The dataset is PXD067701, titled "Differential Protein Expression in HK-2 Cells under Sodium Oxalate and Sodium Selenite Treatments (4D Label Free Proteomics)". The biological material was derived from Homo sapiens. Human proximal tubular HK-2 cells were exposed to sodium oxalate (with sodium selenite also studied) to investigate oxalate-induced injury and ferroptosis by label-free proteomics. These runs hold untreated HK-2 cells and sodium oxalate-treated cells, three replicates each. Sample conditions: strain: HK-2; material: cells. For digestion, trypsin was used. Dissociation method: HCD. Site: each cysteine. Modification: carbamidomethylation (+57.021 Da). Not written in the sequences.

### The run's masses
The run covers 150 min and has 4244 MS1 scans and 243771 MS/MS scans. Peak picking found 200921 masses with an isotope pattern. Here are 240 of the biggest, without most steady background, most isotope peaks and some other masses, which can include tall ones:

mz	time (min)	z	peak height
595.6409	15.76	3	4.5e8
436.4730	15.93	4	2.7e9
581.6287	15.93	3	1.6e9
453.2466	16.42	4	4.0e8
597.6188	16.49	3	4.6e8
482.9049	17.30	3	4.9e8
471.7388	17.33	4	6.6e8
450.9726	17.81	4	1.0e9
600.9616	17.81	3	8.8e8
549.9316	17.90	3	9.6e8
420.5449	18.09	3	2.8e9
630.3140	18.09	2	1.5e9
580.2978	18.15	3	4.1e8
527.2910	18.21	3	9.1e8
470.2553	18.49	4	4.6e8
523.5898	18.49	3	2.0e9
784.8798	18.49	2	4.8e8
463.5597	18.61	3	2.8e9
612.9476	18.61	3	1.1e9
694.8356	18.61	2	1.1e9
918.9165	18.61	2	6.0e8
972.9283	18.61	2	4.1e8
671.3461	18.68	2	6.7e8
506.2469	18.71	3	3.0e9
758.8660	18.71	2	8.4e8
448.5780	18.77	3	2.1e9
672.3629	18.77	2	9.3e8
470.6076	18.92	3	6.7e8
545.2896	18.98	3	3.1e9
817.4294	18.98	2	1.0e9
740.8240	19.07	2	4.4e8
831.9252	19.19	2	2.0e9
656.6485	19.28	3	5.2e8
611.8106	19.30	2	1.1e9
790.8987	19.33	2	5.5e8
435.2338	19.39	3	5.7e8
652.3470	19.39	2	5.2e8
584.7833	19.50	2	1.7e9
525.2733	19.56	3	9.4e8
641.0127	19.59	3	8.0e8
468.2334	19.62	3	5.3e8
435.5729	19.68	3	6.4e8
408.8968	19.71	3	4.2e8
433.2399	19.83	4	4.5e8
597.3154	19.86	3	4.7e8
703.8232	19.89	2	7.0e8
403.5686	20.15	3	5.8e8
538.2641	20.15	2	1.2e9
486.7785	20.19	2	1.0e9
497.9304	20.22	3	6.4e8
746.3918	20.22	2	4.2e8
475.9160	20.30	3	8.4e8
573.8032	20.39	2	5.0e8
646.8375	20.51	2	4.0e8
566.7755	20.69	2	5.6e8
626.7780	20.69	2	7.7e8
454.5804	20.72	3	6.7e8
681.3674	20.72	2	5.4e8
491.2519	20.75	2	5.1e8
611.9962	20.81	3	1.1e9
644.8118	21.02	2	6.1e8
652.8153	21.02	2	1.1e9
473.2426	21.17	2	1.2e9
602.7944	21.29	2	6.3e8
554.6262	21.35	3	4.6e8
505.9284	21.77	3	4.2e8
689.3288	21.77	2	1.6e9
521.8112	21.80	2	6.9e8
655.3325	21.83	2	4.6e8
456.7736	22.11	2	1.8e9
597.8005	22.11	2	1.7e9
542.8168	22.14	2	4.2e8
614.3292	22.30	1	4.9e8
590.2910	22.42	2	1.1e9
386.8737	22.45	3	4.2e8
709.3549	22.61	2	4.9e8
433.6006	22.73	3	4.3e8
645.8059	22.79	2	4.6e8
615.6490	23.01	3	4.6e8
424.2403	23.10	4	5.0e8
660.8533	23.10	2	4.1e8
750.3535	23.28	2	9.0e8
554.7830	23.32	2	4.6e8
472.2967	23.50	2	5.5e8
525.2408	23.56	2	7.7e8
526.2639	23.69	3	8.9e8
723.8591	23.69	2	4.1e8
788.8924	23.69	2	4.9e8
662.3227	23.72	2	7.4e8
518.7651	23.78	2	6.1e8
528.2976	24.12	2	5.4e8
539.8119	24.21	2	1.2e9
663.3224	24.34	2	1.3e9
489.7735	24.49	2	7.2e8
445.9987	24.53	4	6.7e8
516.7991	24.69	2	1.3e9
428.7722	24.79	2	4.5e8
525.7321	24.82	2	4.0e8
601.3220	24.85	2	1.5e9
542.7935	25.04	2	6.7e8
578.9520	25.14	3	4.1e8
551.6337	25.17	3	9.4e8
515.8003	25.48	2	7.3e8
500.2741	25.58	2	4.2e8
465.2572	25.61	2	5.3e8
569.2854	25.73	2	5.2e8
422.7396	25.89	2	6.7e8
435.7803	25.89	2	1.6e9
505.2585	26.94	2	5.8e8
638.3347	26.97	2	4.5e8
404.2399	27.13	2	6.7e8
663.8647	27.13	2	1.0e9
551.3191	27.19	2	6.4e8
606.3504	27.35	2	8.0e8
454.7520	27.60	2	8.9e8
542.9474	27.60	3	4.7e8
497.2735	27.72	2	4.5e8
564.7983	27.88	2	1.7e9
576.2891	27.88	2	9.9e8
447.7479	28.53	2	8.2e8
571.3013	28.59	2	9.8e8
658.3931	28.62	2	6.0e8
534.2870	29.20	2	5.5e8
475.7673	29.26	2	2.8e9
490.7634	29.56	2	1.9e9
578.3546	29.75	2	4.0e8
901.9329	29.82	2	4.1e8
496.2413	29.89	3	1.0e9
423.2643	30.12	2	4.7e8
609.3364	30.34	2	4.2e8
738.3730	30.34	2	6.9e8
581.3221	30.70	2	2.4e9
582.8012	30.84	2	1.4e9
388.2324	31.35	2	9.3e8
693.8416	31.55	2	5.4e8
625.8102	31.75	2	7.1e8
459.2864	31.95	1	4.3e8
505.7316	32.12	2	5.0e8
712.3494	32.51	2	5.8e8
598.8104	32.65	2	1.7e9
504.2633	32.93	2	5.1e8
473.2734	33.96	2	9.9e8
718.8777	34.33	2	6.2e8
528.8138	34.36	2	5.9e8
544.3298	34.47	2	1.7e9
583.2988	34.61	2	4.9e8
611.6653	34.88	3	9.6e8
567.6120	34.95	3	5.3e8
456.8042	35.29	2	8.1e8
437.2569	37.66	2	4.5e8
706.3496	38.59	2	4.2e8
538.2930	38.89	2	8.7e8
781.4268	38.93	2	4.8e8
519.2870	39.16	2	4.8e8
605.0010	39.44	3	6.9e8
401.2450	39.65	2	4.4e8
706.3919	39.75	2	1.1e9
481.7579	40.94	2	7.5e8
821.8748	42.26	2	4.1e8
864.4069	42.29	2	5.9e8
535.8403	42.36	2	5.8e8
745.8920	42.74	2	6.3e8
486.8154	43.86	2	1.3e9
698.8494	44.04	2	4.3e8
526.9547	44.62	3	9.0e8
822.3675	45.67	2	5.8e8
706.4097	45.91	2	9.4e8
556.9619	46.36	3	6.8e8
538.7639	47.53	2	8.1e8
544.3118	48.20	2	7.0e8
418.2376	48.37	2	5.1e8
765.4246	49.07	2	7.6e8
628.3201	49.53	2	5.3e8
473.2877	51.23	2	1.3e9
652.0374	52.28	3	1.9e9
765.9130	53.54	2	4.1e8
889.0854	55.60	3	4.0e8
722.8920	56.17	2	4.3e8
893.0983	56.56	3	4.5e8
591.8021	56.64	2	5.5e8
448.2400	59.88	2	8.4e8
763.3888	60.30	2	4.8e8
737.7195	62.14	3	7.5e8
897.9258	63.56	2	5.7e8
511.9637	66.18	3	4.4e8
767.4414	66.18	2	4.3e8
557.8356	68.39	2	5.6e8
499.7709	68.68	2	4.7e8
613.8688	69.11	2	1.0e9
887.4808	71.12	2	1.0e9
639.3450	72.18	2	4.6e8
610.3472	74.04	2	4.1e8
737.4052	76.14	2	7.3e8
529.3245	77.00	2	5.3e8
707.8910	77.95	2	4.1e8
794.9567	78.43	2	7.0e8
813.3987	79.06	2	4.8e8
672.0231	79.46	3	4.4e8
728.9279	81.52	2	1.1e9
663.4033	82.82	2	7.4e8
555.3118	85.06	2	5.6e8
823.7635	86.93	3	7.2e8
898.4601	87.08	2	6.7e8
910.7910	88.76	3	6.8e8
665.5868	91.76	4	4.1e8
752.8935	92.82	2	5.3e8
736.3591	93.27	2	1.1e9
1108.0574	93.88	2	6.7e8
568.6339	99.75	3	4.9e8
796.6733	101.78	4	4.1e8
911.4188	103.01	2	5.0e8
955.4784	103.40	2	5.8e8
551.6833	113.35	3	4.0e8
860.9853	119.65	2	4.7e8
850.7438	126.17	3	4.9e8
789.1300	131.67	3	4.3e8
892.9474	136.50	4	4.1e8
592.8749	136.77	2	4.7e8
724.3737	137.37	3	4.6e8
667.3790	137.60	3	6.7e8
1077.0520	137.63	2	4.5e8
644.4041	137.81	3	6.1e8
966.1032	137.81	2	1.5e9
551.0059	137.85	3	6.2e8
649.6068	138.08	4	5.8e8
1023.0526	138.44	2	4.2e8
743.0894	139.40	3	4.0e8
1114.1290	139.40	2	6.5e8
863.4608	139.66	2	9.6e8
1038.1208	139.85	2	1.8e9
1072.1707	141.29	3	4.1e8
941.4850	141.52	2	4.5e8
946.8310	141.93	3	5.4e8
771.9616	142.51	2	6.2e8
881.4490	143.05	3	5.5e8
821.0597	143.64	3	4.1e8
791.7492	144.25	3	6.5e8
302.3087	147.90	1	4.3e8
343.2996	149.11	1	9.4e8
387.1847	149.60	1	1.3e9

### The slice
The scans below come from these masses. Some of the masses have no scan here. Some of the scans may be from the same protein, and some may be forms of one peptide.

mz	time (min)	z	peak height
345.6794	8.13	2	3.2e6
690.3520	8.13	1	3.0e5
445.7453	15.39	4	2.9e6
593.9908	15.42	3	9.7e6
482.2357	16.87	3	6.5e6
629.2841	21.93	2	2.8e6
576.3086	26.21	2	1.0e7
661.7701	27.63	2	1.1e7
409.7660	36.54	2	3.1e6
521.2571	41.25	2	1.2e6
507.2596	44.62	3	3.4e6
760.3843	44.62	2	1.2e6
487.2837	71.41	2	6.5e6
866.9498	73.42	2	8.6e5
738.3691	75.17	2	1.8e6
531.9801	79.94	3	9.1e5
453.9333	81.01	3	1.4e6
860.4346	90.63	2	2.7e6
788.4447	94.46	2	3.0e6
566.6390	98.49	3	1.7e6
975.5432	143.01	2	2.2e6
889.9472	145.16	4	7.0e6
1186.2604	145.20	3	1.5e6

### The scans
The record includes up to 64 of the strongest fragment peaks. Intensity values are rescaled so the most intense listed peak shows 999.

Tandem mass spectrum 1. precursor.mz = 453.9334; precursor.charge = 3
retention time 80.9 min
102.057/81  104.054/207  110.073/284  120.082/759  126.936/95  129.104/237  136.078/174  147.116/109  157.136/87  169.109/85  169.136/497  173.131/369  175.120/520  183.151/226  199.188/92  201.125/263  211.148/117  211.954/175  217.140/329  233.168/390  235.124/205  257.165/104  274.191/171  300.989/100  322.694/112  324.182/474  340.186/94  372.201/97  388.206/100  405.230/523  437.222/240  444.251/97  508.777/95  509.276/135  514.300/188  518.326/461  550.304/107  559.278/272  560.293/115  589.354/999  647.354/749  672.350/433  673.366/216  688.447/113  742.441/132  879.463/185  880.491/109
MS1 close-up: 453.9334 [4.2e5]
What each peak is:
589.354 → y5
405.230 → y3
175.120 → y1
173.131 → a2
559.278 → b5
201.125 → b2
104.054 → immonium M
514.300 → y9-NH3++
274.191 → y2
257.165 → y2-NH3
388.206 → y3-NH3
444.251 → b4
Sequence: SLDKDIVALMVR, probability 0.99
Source protein: DNA topoisomerase 2-alpha (TOP2A, P11388)

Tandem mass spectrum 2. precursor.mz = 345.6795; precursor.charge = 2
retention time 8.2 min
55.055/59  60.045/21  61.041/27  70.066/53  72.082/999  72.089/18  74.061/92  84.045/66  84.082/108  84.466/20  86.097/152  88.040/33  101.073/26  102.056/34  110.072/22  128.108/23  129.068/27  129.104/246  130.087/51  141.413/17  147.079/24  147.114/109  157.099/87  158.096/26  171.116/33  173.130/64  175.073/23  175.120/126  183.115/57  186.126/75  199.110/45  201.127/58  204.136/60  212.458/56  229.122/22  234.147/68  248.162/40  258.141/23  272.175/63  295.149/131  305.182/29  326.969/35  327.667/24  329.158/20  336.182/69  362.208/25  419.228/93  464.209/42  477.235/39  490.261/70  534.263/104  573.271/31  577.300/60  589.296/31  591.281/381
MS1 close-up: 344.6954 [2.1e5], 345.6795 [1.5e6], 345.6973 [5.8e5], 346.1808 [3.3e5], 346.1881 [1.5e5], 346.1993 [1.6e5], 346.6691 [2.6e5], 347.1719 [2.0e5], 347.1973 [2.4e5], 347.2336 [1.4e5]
What each peak is:
72.082 → immonium V
591.281 → y7
129.104 → a2
147.114 → y1
84.082 → immonium K-NH3
534.263 → y6
419.228 → y5
74.061 → immonium T
157.099 → b2
186.126 → y2-H2O
204.136 → y2
130.087 → y1-NH3
88.040 → immonium D
573.271 → y7-H2O
305.182 → y3
362.208 → y4
Sequence: VGDGGTGK, probability 0.99
Source protein: GTP-binding nuclear protein Ran (RAN, P62826)

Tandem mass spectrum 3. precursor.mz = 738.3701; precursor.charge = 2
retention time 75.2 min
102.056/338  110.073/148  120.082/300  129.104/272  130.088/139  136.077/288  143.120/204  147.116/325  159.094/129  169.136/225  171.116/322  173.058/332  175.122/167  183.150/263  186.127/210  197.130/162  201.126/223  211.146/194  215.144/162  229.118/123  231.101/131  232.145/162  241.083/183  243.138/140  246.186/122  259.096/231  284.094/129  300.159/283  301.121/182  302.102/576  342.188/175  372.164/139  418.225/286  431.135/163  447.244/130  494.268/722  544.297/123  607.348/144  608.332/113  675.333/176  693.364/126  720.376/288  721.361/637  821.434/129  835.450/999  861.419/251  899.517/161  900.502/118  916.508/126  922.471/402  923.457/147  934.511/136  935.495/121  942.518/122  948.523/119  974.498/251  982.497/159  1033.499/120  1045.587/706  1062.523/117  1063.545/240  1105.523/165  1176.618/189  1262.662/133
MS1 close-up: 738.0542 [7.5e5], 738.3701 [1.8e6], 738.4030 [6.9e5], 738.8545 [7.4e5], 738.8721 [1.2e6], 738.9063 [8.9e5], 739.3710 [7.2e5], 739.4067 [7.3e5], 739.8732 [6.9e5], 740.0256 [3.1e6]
What each peak is:
835.450 → y7
494.268 → y4
1045.587 → y9
721.361 → y6-NH3
302.102 → b3
102.056 → immonium E
173.058 → b2
147.116 → y1
720.376 → y6-H2O
136.077 → immonium Y
418.225 → y7++
129.104 → y1-H2O
342.188 → internal LPM
607.348 → y5
130.088 → y1-NH3
284.094 → b3-H2O
948.523 → y8
Sequence: DGEEPLPMLPSYK, probability 0.99
Source protein: DNA topoisomerase 2-alpha (TOP2A, P11388)

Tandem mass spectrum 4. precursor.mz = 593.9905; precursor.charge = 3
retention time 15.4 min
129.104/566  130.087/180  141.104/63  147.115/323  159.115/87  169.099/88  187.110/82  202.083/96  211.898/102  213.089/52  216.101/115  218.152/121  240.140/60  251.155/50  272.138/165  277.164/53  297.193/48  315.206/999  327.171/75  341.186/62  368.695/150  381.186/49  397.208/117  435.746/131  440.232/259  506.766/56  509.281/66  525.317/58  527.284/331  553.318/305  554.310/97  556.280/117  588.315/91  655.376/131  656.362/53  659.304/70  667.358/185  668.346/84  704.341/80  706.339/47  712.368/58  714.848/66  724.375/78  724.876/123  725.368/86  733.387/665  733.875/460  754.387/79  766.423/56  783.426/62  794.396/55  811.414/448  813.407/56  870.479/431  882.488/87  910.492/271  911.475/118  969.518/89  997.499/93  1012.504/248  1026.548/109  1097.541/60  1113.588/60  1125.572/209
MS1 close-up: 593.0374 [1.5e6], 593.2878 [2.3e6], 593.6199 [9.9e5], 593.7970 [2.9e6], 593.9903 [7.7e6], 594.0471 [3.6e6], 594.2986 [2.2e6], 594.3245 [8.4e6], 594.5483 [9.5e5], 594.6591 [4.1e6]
What each peak is:
315.206 → y3
733.387 → b14++
129.104 → y1-H2O
811.414 → b8
870.479 → y8
527.284 → y5
147.115 → y1
553.318 → b5
910.492 → b9
440.232 → b4
1125.572 → b11
667.358 → b6
130.087 → y1-NH3
272.138 → b2
368.695 → b7-H2O++
435.746 → y8++
655.376 → y6
724.876 → b14-NH3++
218.152 → y2
397.208 → b8-H2O++
216.101 → internal SQ
1026.548 → y10
202.083 → internal NS
997.499 → b10
588.315 → parent-NH3+++
969.518 → y9
169.099 → internal PA
159.115 → internal VS-CO
882.488 → a9
187.110 → internal VS
754.387 → b7
724.375 → b14-H2O++
509.281 → y5-H2O
141.104 → internal PA-CO
783.426 → y7
341.186 → a3
1113.588 → y11
525.317 → a5
766.423 → y7-NH3
794.396 → b8-NH3
277.164 → b5++
213.089 → internal DP
297.193 → y3-H2O
Sequence: RDPALNSGVSQKPDPAK, probability 0.99
Source protein: DNA topoisomerase 2-alpha (TOP2A, P11388)

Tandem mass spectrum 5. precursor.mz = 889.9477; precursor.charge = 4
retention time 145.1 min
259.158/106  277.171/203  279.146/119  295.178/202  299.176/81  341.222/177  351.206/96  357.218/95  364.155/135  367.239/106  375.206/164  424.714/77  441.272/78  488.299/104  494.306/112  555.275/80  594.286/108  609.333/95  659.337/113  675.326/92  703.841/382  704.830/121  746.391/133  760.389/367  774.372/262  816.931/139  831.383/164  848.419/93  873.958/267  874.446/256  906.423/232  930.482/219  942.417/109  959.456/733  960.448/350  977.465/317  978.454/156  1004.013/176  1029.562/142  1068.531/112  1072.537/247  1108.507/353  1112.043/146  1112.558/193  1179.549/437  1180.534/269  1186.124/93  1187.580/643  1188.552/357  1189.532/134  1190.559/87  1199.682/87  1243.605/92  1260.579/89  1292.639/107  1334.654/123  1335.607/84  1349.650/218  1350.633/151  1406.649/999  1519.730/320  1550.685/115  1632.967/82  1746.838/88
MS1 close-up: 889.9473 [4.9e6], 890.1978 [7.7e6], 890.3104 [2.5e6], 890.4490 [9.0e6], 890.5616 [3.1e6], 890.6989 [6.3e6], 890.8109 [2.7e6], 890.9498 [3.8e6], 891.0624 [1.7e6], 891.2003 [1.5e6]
What each peak is:
1406.649 → y13
959.456 → b9
1187.580 → b11
1179.549 → y10
703.841 → y13++
760.389 → y14++
1108.507 → y9
960.448 → y8-NH3
1519.730 → y14
977.465 → y8
873.958 → y16++
774.372 → b7
1072.537 → b10
906.423 → y7
930.482 → y17++
1349.650 → y12
341.222 → internal LNL
1004.013 → y18++
831.383 → b8
375.206 → internal FLN
1112.043 → y20++
816.931 → y15++
364.155 → internal FSE
746.391 → y6
1334.654 → b12
1550.685 → b14
659.337 → b6
494.306 → y4
1068.531 → y19++
942.417 → b9-NH3
594.286 → b11++
1292.639 → y11
609.333 → y5
357.218 → b3
675.326 → y12++
1746.838 → y16
299.176 → internal GQL
555.275 → b5-NH3
Sequence: KLDTNSDGQLDFSEFLNLIGGLAMACHDSFLK, probability 0.99
Source protein: Protein S100-A11 (S100A11, P31949)

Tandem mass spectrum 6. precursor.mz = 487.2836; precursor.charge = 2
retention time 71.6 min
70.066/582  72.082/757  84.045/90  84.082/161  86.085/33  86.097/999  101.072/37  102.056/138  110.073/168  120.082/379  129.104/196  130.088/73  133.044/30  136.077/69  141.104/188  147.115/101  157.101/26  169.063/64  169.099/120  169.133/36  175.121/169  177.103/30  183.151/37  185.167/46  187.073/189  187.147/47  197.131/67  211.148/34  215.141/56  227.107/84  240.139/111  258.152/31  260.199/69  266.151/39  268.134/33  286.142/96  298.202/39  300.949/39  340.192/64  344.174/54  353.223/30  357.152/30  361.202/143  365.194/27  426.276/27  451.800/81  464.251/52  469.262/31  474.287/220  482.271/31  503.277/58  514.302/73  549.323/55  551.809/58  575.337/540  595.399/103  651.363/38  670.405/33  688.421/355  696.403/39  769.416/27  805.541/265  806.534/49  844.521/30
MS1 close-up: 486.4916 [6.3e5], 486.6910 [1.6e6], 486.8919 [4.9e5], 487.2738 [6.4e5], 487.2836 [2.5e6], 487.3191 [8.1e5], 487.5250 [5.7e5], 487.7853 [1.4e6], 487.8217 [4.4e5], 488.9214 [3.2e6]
What each peak is:
86.097 → immonium L/I
72.082 → immonium V
575.337 → y4
688.421 → y5
474.287 → y3
187.073 → b2
175.121 → y1
361.202 → y2
102.056 → a1
286.142 → b3
84.045 → immonium E-H2O
197.131 → internal LT-H2O
169.063 → b2-H2O
215.141 → internal LT
344.174 → y2-NH3
187.147 → internal LT-CO
670.405 → y5-H2O
268.134 → b3-H2O
482.271 → b5-H2O
Sequence: EGVLTLWR, probability 0.99
Source protein: Mitochondrial 2-oxoglutarate/malate carrier protein (SLC25A11, Q02978)

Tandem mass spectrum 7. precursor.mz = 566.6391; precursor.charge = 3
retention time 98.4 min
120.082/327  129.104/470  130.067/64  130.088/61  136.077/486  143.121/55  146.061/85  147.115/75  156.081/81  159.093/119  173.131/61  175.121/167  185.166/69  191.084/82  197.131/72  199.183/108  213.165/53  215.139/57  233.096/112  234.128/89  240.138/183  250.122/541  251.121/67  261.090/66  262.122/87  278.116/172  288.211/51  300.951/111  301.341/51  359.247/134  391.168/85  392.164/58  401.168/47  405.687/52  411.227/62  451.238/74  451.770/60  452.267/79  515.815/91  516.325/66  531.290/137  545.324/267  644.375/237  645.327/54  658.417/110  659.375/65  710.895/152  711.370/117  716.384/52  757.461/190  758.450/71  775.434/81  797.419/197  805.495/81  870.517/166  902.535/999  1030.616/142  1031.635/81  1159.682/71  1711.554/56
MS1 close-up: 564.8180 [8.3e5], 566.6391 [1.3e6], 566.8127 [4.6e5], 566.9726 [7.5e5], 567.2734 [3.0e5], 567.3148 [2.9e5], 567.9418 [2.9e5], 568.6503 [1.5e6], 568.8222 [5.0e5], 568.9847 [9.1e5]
What each peak is:
902.535 → y7
250.122 → a2
136.077 → immonium Y
120.082 → immonium F
545.324 → y4
278.116 → b2
175.121 → y1
710.895 → y11++
1030.616 → y8
359.247 → y3
159.093 → immonium W
658.417 → y5
515.815 → y8++
234.128 → internal NF-CO
262.122 → internal NF
391.168 → internal NFE
805.495 → y6
1159.682 → y9
261.090 → b2-NH3
451.770 → y7++
392.164 → b3
Sequence: NYNFEKPFLWLAR, probability 0.99
Source protein: GTP-binding nuclear protein Ran (RAN, P62826)

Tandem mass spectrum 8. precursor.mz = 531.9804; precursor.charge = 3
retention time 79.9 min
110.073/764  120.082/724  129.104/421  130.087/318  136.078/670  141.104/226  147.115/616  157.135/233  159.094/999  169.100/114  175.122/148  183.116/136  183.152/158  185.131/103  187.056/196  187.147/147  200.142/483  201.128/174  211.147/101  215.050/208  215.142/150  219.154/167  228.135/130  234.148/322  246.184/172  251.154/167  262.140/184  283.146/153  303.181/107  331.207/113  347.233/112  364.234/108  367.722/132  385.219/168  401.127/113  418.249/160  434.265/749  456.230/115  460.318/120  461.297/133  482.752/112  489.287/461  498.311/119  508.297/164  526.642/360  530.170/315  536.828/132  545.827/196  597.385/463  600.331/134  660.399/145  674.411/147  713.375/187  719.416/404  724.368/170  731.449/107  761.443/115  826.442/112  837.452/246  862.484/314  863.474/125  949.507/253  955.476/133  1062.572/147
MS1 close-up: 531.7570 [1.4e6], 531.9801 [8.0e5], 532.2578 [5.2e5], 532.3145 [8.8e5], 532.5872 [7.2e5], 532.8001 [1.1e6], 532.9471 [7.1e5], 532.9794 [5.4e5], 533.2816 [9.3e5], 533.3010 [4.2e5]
What each peak is:
110.073 → immonium H
147.115 → y1
129.104 → y1-H2O
130.087 → y1-NH3
862.484 → y8
949.507 → y9
141.104 → a2
246.184 → y2
508.297 → y14+++
1062.572 → y10
674.411 → y6
600.331 → y11++
460.318 → y4
169.100 → b2
Sequence: APILHLSGMDVTIVK, probability 0.99
Source protein: Acylglycerol kinase, mitochondrial (AGK, Q53H12)

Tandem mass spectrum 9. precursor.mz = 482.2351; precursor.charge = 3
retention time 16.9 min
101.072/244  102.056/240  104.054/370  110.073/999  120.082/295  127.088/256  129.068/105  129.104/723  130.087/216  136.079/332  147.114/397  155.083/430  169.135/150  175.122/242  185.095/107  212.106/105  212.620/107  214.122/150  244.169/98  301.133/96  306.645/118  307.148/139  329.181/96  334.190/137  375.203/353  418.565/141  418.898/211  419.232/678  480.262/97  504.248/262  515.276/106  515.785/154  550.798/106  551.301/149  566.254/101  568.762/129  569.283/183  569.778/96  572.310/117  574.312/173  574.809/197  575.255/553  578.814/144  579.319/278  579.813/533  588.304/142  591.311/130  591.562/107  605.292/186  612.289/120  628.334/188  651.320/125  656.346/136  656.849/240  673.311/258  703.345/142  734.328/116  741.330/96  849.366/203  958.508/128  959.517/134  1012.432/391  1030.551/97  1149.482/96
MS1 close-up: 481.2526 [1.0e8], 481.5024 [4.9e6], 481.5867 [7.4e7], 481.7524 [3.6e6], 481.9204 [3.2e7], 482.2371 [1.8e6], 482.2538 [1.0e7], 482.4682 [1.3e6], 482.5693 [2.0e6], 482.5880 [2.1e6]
What each peak is:
110.073 → immonium H
575.255 → y9++
1012.432 → y8
375.203 → y3
136.079 → immonium Y
504.248 → y4
673.311 → y11++
175.122 → y1
102.056 → immonium E
849.366 → y7
605.292 → y5
169.135 → a2
334.190 → internal PVH
734.328 → y6
566.254 → y9-H2O++
741.330 → internal PVHYDE
1149.482 → y9
Sequence: VPVHYDETEAER, probability 0.99
Source protein: Neuroguidin (NGDN, Q8NEJ9)

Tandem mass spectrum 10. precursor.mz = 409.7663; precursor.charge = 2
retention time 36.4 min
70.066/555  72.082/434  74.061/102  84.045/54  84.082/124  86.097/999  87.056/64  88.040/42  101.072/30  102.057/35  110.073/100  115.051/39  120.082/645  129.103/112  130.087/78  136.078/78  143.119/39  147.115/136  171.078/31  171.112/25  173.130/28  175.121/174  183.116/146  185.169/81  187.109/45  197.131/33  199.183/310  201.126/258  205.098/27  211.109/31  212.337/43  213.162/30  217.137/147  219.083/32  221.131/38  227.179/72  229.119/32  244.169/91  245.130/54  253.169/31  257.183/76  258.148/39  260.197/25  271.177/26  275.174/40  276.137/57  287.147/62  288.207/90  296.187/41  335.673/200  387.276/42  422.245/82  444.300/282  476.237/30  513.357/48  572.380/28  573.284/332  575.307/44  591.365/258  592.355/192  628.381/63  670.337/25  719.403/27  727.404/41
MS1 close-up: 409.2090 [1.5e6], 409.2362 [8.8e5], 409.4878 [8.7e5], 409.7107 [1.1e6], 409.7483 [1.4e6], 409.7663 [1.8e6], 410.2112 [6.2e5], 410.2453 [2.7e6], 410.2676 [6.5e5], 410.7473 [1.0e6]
What each peak is: none
Sequence: none found

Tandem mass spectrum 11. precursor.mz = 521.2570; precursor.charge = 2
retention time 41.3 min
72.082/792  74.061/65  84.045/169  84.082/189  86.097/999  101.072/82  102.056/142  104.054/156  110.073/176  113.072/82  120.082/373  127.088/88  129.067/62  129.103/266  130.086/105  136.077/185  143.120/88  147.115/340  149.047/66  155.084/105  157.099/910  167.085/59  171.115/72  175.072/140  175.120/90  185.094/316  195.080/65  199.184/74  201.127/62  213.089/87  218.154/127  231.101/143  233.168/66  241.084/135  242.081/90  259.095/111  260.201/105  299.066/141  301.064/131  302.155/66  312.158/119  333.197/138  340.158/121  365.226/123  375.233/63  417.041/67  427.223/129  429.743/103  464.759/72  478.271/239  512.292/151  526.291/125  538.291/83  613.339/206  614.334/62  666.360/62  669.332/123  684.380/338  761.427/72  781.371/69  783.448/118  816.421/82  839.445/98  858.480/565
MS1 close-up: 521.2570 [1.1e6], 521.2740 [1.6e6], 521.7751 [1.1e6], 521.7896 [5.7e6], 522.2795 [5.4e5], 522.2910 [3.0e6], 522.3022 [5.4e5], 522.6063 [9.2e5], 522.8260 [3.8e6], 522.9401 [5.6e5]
What each peak is:
86.097 → immonium L/I
147.115 → y1
129.103 → y1-H2O
84.082 → immonium K-NH3
136.077 → immonium Y
104.054 → immonium M
175.072 → a2
669.332 → y5
130.086 → y1-NH3
260.201 → y2
839.445 → y7
242.081 → b3-H2O
538.291 → y4
302.155 → internal GLM
375.233 → y3
Sequence: DSGLMYDLK, probability 0.85; alternatively none of these, probability 0.15
Source protein: Histidine--tRNA ligase, mitochondrial (HARS2, P49590)

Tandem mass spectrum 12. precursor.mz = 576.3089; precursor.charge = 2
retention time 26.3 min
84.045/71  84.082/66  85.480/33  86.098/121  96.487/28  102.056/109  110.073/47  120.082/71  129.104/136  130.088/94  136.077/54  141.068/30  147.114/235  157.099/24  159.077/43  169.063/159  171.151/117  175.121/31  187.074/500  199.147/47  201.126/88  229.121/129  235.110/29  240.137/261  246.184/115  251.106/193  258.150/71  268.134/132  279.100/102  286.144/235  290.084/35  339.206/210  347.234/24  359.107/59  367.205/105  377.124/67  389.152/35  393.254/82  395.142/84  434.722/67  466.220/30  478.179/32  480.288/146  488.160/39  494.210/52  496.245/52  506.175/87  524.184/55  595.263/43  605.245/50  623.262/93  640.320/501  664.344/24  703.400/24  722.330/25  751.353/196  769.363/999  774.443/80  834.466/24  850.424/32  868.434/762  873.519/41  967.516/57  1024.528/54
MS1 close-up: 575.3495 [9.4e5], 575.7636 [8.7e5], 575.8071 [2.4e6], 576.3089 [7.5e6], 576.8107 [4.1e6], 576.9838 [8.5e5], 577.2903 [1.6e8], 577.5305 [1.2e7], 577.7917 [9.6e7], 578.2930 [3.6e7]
What each peak is:
147.114 → y1
251.106 → a2
129.104 → y1-H2O
86.098 → immonium L/I
279.100 → b2
130.088 → y1-NH3
774.443 → y7
84.045 → immonium Q-NH3
84.082 → immonium K-NH3
136.077 → immonium Y
873.519 → y8
347.234 → y3
703.400 → y6
Sequence: DYVADQIVTK, probability 0.75; alternatively none of these, probability 0.25
Source protein: DNA topoisomerase 2-alpha (TOP2A, P11388), if the peptide is right

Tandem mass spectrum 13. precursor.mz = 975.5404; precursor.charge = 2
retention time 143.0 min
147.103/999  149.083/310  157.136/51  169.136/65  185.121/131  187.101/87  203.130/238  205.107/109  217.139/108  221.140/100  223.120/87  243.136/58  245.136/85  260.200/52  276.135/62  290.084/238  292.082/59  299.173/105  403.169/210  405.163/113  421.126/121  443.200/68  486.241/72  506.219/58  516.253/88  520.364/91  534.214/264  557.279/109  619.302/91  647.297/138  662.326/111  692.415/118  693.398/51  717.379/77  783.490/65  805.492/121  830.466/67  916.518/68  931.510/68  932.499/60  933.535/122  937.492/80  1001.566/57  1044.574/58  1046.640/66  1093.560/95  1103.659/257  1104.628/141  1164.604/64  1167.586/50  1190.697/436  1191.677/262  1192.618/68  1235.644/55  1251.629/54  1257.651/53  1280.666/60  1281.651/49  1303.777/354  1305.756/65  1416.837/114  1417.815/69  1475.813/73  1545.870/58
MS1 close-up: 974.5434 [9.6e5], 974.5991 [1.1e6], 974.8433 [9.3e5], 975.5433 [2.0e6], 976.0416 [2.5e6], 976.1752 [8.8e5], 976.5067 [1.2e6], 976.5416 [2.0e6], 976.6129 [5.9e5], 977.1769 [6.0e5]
What each peak is:
1190.697 → y11
1303.777 → y12
534.214 → b4
1103.659 → y10
403.169 → internal CEI
647.297 → b5
933.535 → y8
805.492 → y7
421.126 → internal MCE
692.415 → y6
1416.837 → y13
405.163 → b3
217.139 → a2
299.173 → internal GLQ
619.302 → a5
520.364 → y4
516.253 → internal CEIL
245.136 → b2
916.518 → y8-NH3
1046.640 → y9
506.219 → a4
1545.870 → y14
260.200 → y2
Sequence: IMCEILSGLQLGDFLIK, probability 0.99
Source protein: Histidine--tRNA ligase, mitochondrial (HARS2, P49590)

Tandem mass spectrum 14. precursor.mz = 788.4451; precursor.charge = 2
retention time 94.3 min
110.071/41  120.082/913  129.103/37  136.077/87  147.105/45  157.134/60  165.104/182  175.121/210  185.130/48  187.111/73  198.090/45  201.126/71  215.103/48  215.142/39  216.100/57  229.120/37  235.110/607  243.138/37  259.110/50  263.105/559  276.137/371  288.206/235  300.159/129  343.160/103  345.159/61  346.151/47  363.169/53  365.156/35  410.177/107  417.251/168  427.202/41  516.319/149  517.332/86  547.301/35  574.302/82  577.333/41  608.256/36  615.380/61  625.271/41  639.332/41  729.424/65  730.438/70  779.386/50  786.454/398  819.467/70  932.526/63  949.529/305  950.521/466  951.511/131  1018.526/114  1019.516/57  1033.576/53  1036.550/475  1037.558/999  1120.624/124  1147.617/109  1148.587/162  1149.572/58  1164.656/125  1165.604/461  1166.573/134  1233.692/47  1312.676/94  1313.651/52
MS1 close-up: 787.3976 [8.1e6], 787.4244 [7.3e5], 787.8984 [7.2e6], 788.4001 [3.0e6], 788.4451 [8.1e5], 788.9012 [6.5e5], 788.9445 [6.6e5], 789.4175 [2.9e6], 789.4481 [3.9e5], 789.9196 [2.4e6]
What each peak is:
175.121 → y1
1120.624 → y10
343.160 → b3
187.111 → a2
819.467 → y7
932.526 → y8
1033.576 → y9
215.103 → b2
1233.692 → y11
577.333 → y5
Sequence: DVQLSTIELSITTR, probability 0.90
Source protein: Acylglycerol kinase, mitochondrial (AGK, Q53H12)
Likely also present: DFFQSYGNVVELR, charge 2, m/z 787.40; its peaks: b2 263.105, y2 288.206, y5 615.380, y6 729.424, y7 786.454, y9 1036.550

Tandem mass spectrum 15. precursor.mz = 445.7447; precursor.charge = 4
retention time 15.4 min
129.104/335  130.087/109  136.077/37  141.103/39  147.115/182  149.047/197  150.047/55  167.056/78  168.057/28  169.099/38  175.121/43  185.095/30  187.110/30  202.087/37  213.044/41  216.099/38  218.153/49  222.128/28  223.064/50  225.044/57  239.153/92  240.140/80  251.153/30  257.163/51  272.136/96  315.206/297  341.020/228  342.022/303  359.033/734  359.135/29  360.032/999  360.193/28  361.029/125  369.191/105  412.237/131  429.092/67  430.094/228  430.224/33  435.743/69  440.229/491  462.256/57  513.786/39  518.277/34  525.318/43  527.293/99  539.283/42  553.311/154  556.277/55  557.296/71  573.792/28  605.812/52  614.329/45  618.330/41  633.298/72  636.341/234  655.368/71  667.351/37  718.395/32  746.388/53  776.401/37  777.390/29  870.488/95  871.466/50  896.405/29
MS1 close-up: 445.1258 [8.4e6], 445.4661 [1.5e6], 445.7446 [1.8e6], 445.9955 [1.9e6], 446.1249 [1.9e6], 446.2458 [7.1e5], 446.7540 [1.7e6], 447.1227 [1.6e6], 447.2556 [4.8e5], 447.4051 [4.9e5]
Same neutral mass as scan 4, at another charge and at about the same time. Shared peaks include scan 4's b6, y1, y2, y3, y5, y6, y8 and y8++.
What each peak is:
440.229 → b4
129.104 → y1-H2O
315.206 → y3
147.115 → y1
553.311 → b5
130.087 → y1-NH3
369.191 → b3
527.293 → y5
272.136 → b2
870.488 → y8
557.296 → y11++
655.368 → y6
435.743 → y8++
746.388 → y15-NH3++
605.812 → y12-NH3++
218.153 → y2
614.329 → y12++
525.318 → a5
618.330 → b12-H2O++
513.786 → y10++
667.351 → b6
430.224 → y4
185.095 → b3++
Sequence: RDPALNSGVSQKPDPAK, probability 0.99
Source protein: DNA topoisomerase 2-alpha (TOP2A, P11388)

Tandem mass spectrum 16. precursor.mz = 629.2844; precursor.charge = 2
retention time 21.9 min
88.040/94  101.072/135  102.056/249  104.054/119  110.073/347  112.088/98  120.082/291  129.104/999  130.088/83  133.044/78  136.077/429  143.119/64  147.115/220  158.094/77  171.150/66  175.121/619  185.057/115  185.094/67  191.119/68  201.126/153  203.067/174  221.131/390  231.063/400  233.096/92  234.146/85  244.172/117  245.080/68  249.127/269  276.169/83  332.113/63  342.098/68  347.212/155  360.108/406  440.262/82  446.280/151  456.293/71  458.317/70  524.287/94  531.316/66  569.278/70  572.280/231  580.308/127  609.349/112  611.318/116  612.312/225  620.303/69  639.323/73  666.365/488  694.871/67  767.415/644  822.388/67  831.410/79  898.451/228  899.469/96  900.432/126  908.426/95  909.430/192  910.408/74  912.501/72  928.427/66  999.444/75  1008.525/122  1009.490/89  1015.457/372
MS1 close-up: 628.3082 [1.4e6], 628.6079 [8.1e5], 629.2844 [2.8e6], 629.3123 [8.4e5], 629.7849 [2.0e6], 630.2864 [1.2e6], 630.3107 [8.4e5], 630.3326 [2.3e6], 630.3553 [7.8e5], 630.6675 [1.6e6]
What each peak is:
767.415 → y7
175.121 → y1
666.365 → y6
136.077 → immonium Y
360.108 → b3
231.063 → b2
102.056 → immonium E
898.451 → y8
203.067 → a2
347.212 → y3
446.280 → y4
104.054 → immonium M
609.349 → y5
112.088 → immonium R-NH3
88.040 → a1
1009.490 → y9-H2O
276.169 → y2
158.094 → y1-NH3
342.098 → b3-H2O
332.113 → a3
Sequence: DDEMTGYVATR, probability 0.99
Source protein: Mitogen-activated protein kinase 14 (MAPK14, Q16539)

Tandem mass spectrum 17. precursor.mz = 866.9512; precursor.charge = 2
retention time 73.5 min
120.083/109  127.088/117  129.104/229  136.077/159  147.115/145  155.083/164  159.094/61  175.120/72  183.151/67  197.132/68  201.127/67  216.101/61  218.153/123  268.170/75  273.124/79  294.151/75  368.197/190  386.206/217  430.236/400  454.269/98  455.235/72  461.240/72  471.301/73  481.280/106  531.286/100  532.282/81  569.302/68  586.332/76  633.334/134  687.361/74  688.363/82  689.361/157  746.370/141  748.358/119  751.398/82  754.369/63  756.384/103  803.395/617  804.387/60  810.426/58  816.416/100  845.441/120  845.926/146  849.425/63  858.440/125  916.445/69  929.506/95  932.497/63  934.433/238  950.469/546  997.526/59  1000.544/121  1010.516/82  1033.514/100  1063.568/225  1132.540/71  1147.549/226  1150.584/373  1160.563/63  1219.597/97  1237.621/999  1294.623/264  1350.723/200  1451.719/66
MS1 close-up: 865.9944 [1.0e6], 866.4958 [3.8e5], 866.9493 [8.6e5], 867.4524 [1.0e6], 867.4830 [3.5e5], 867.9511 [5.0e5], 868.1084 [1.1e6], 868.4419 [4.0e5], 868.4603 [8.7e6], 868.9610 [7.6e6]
What each peak is: none
Sequence: unidentified

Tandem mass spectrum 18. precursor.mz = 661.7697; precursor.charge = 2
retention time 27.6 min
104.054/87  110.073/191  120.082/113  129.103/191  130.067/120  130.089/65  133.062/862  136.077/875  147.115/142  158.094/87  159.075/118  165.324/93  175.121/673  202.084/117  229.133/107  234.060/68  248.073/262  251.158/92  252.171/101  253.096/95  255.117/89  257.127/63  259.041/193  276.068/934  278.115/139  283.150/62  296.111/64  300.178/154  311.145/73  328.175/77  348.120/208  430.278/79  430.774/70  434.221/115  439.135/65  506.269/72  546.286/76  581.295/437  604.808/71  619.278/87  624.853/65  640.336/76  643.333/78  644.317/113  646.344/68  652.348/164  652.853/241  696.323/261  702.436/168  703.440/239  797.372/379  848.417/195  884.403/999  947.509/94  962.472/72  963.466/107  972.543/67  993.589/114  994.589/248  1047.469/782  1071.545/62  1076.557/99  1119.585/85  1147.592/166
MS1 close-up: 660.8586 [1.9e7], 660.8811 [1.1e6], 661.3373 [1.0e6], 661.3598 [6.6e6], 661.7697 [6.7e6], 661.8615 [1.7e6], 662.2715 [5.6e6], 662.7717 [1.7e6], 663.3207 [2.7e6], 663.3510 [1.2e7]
What each peak is:
884.403 → y7
276.068 → b2
136.077 → immonium Y
1047.469 → y8
175.121 → y1
581.295 → y4
797.372 → y6
248.073 → a2
696.323 → y5
434.221 → y3
120.082 → immonium F
158.094 → y1-NH3
439.135 → b3
Sequence: DCYSTDFCVR, probability 0.99
Source protein: Membrane-bound acylglycerophosphatidylinositol O-acyltransferase MBOAT7 (MBOAT7, Q96N66)

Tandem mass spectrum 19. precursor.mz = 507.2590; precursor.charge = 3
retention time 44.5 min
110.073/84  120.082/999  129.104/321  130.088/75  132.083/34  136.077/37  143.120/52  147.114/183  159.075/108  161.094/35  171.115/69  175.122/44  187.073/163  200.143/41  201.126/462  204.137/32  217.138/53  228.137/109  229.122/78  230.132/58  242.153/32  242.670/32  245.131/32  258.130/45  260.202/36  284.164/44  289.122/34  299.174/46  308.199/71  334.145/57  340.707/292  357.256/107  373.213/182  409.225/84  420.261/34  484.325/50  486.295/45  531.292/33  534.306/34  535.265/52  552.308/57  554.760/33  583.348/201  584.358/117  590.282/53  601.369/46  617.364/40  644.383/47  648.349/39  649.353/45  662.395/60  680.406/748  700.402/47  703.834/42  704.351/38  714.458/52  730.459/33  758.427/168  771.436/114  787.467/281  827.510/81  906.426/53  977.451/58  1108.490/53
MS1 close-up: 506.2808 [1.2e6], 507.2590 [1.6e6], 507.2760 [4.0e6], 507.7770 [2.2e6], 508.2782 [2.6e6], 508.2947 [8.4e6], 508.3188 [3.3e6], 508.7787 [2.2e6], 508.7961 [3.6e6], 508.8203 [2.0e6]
Against scan 5, this peptide measures about 2037.01 Da lighter. Recurring here: that scan's y7, y8, y9 and y13++.
What each peak is:
120.082 → immonium F
129.104 → y1-H2O
147.114 → y1
228.137 → b3
110.073 → immonium H
130.088 → y1-NH3
171.115 → b2
977.451 → y8
1108.490 → y9
590.282 → y10++
906.426 → y7
143.120 → a2
299.174 → internal GGLA
703.834 → y13++
200.143 → a3
260.202 → y2
554.760 → y9++
204.137 → y3++
242.153 → internal GLA
Sequence: IGGLAMACHDSFLK, probability 0.95
Source protein: Protein S100-A11 (S100A11, P31949)

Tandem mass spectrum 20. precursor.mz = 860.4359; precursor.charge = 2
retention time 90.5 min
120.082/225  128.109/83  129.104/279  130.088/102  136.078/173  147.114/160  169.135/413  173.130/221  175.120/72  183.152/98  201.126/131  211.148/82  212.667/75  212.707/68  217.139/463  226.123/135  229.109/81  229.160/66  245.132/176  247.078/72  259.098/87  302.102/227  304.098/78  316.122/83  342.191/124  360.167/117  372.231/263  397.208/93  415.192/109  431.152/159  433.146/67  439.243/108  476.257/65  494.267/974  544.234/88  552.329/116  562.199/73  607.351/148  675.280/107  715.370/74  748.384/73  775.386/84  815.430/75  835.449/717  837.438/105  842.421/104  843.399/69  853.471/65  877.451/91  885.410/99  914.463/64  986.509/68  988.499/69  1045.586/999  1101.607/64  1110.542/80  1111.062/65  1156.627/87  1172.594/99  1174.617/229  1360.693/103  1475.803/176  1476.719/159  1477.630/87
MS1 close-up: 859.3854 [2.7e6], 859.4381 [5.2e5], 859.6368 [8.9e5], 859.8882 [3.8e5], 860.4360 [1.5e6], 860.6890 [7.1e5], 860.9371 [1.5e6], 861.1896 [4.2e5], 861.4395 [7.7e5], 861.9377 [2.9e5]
Compared with scan 3, this peptide measures about 244.13 Da heavier. Recurring here: scan 3's y1, y4, y5, y7 and y9.
What each peak is:
1045.586 → y9
494.267 → y4
835.449 → y7
217.139 → a2
129.104 → y1-H2O
1174.617 → y10
302.102 → internal DGE
245.132 → b2
136.078 → immonium Y
147.114 → y1
607.351 → y5
342.191 → internal LPM
360.167 → b3
552.329 → internal PLPML
439.243 → internal PLPM
675.280 → b6
1360.693 → y12
130.088 → y1-NH3
885.410 → b8
183.152 → internal PL-CO
397.208 → y3
1156.627 → y10-H2O
211.148 → internal PL
304.098 → internal MDG
247.078 → internal MD
433.146 → internal MDGE
476.257 → y4-H2O
Sequence: LMDGEEPLPMLPSYK, probability 0.99
Source protein: DNA topoisomerase 2-alpha (TOP2A, P11388)

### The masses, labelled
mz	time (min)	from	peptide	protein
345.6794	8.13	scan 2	VGDGGTGK	RAN
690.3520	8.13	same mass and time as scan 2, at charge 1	VGDGGTGK	RAN
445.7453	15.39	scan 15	RDPALNSGVSQKPDPAK	TOP2A
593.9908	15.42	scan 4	RDPALNSGVSQKPDPAK	TOP2A
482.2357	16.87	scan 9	VPVHYDETEAER	NGDN
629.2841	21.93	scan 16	DDEMTGYVATR	MAPK14
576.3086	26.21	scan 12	DYVADQIVTK (uncertain)	TOP2A, if the peptide is right
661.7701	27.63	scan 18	DCYSTDFCVR	MBOAT7
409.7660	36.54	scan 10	unknown	-
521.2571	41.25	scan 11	DSGLMYDLK	HARS2
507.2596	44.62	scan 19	IGGLAMACHDSFLK	S100A11
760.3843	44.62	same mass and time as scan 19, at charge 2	IGGLAMACHDSFLK	S100A11
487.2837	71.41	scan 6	EGVLTLWR	SLC25A11
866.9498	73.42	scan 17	unknown	-
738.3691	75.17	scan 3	DGEEPLPMLPSYK	TOP2A
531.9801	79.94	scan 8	APILHLSGMDVTIVK	AGK
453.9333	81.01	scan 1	SLDKDIVALMVR	TOP2A
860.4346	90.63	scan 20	LMDGEEPLPMLPSYK	TOP2A
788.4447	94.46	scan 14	DVQLSTIELSITTR	AGK
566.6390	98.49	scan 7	NYNFEKPFLWLAR	RAN
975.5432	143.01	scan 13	IMCEILSGLQLGDFLIK	HARS2
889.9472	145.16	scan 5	KLDTNSDGQLDFSEFLNLIGGLAMACHDSFLK	S100A11
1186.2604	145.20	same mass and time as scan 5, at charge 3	KLDTNSDGQLDFSEFLNLIGGLAMACHDSFLK	S100A11

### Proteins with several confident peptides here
- Scans 1, 3, 4, 15 and 20: 4 peptides of DNA topoisomerase 2-alpha (TOP2A, P11388). These scans cover residues 230-241, 879-893 and 1443-1459 of its 1531 residues. Scan 12 may belong here too.
- Scans 2 and 7: 2 peptides of GTP-binding nuclear protein Ran (RAN, P62826). These scans cover residues 16-23 and 154-166 of its 216 residues.
- Scans 5 and 19: 2 peptides of Protein S100-A11 (S100A11, P31949). These scans cover residues 66-97 of its 105 residues.
- Scans 8 and 14: 2 peptides of Acylglycerol kinase, mitochondrial (AGK, Q53H12). These scans cover residues 85-99 and 305-318 of its 422 residues.
- Scans 11 and 13: 2 peptides of Histidine--tRNA ligase, mitochondrial (HARS2, P49590). These scans cover residues 111-119 and 195-211 of its 506 residues.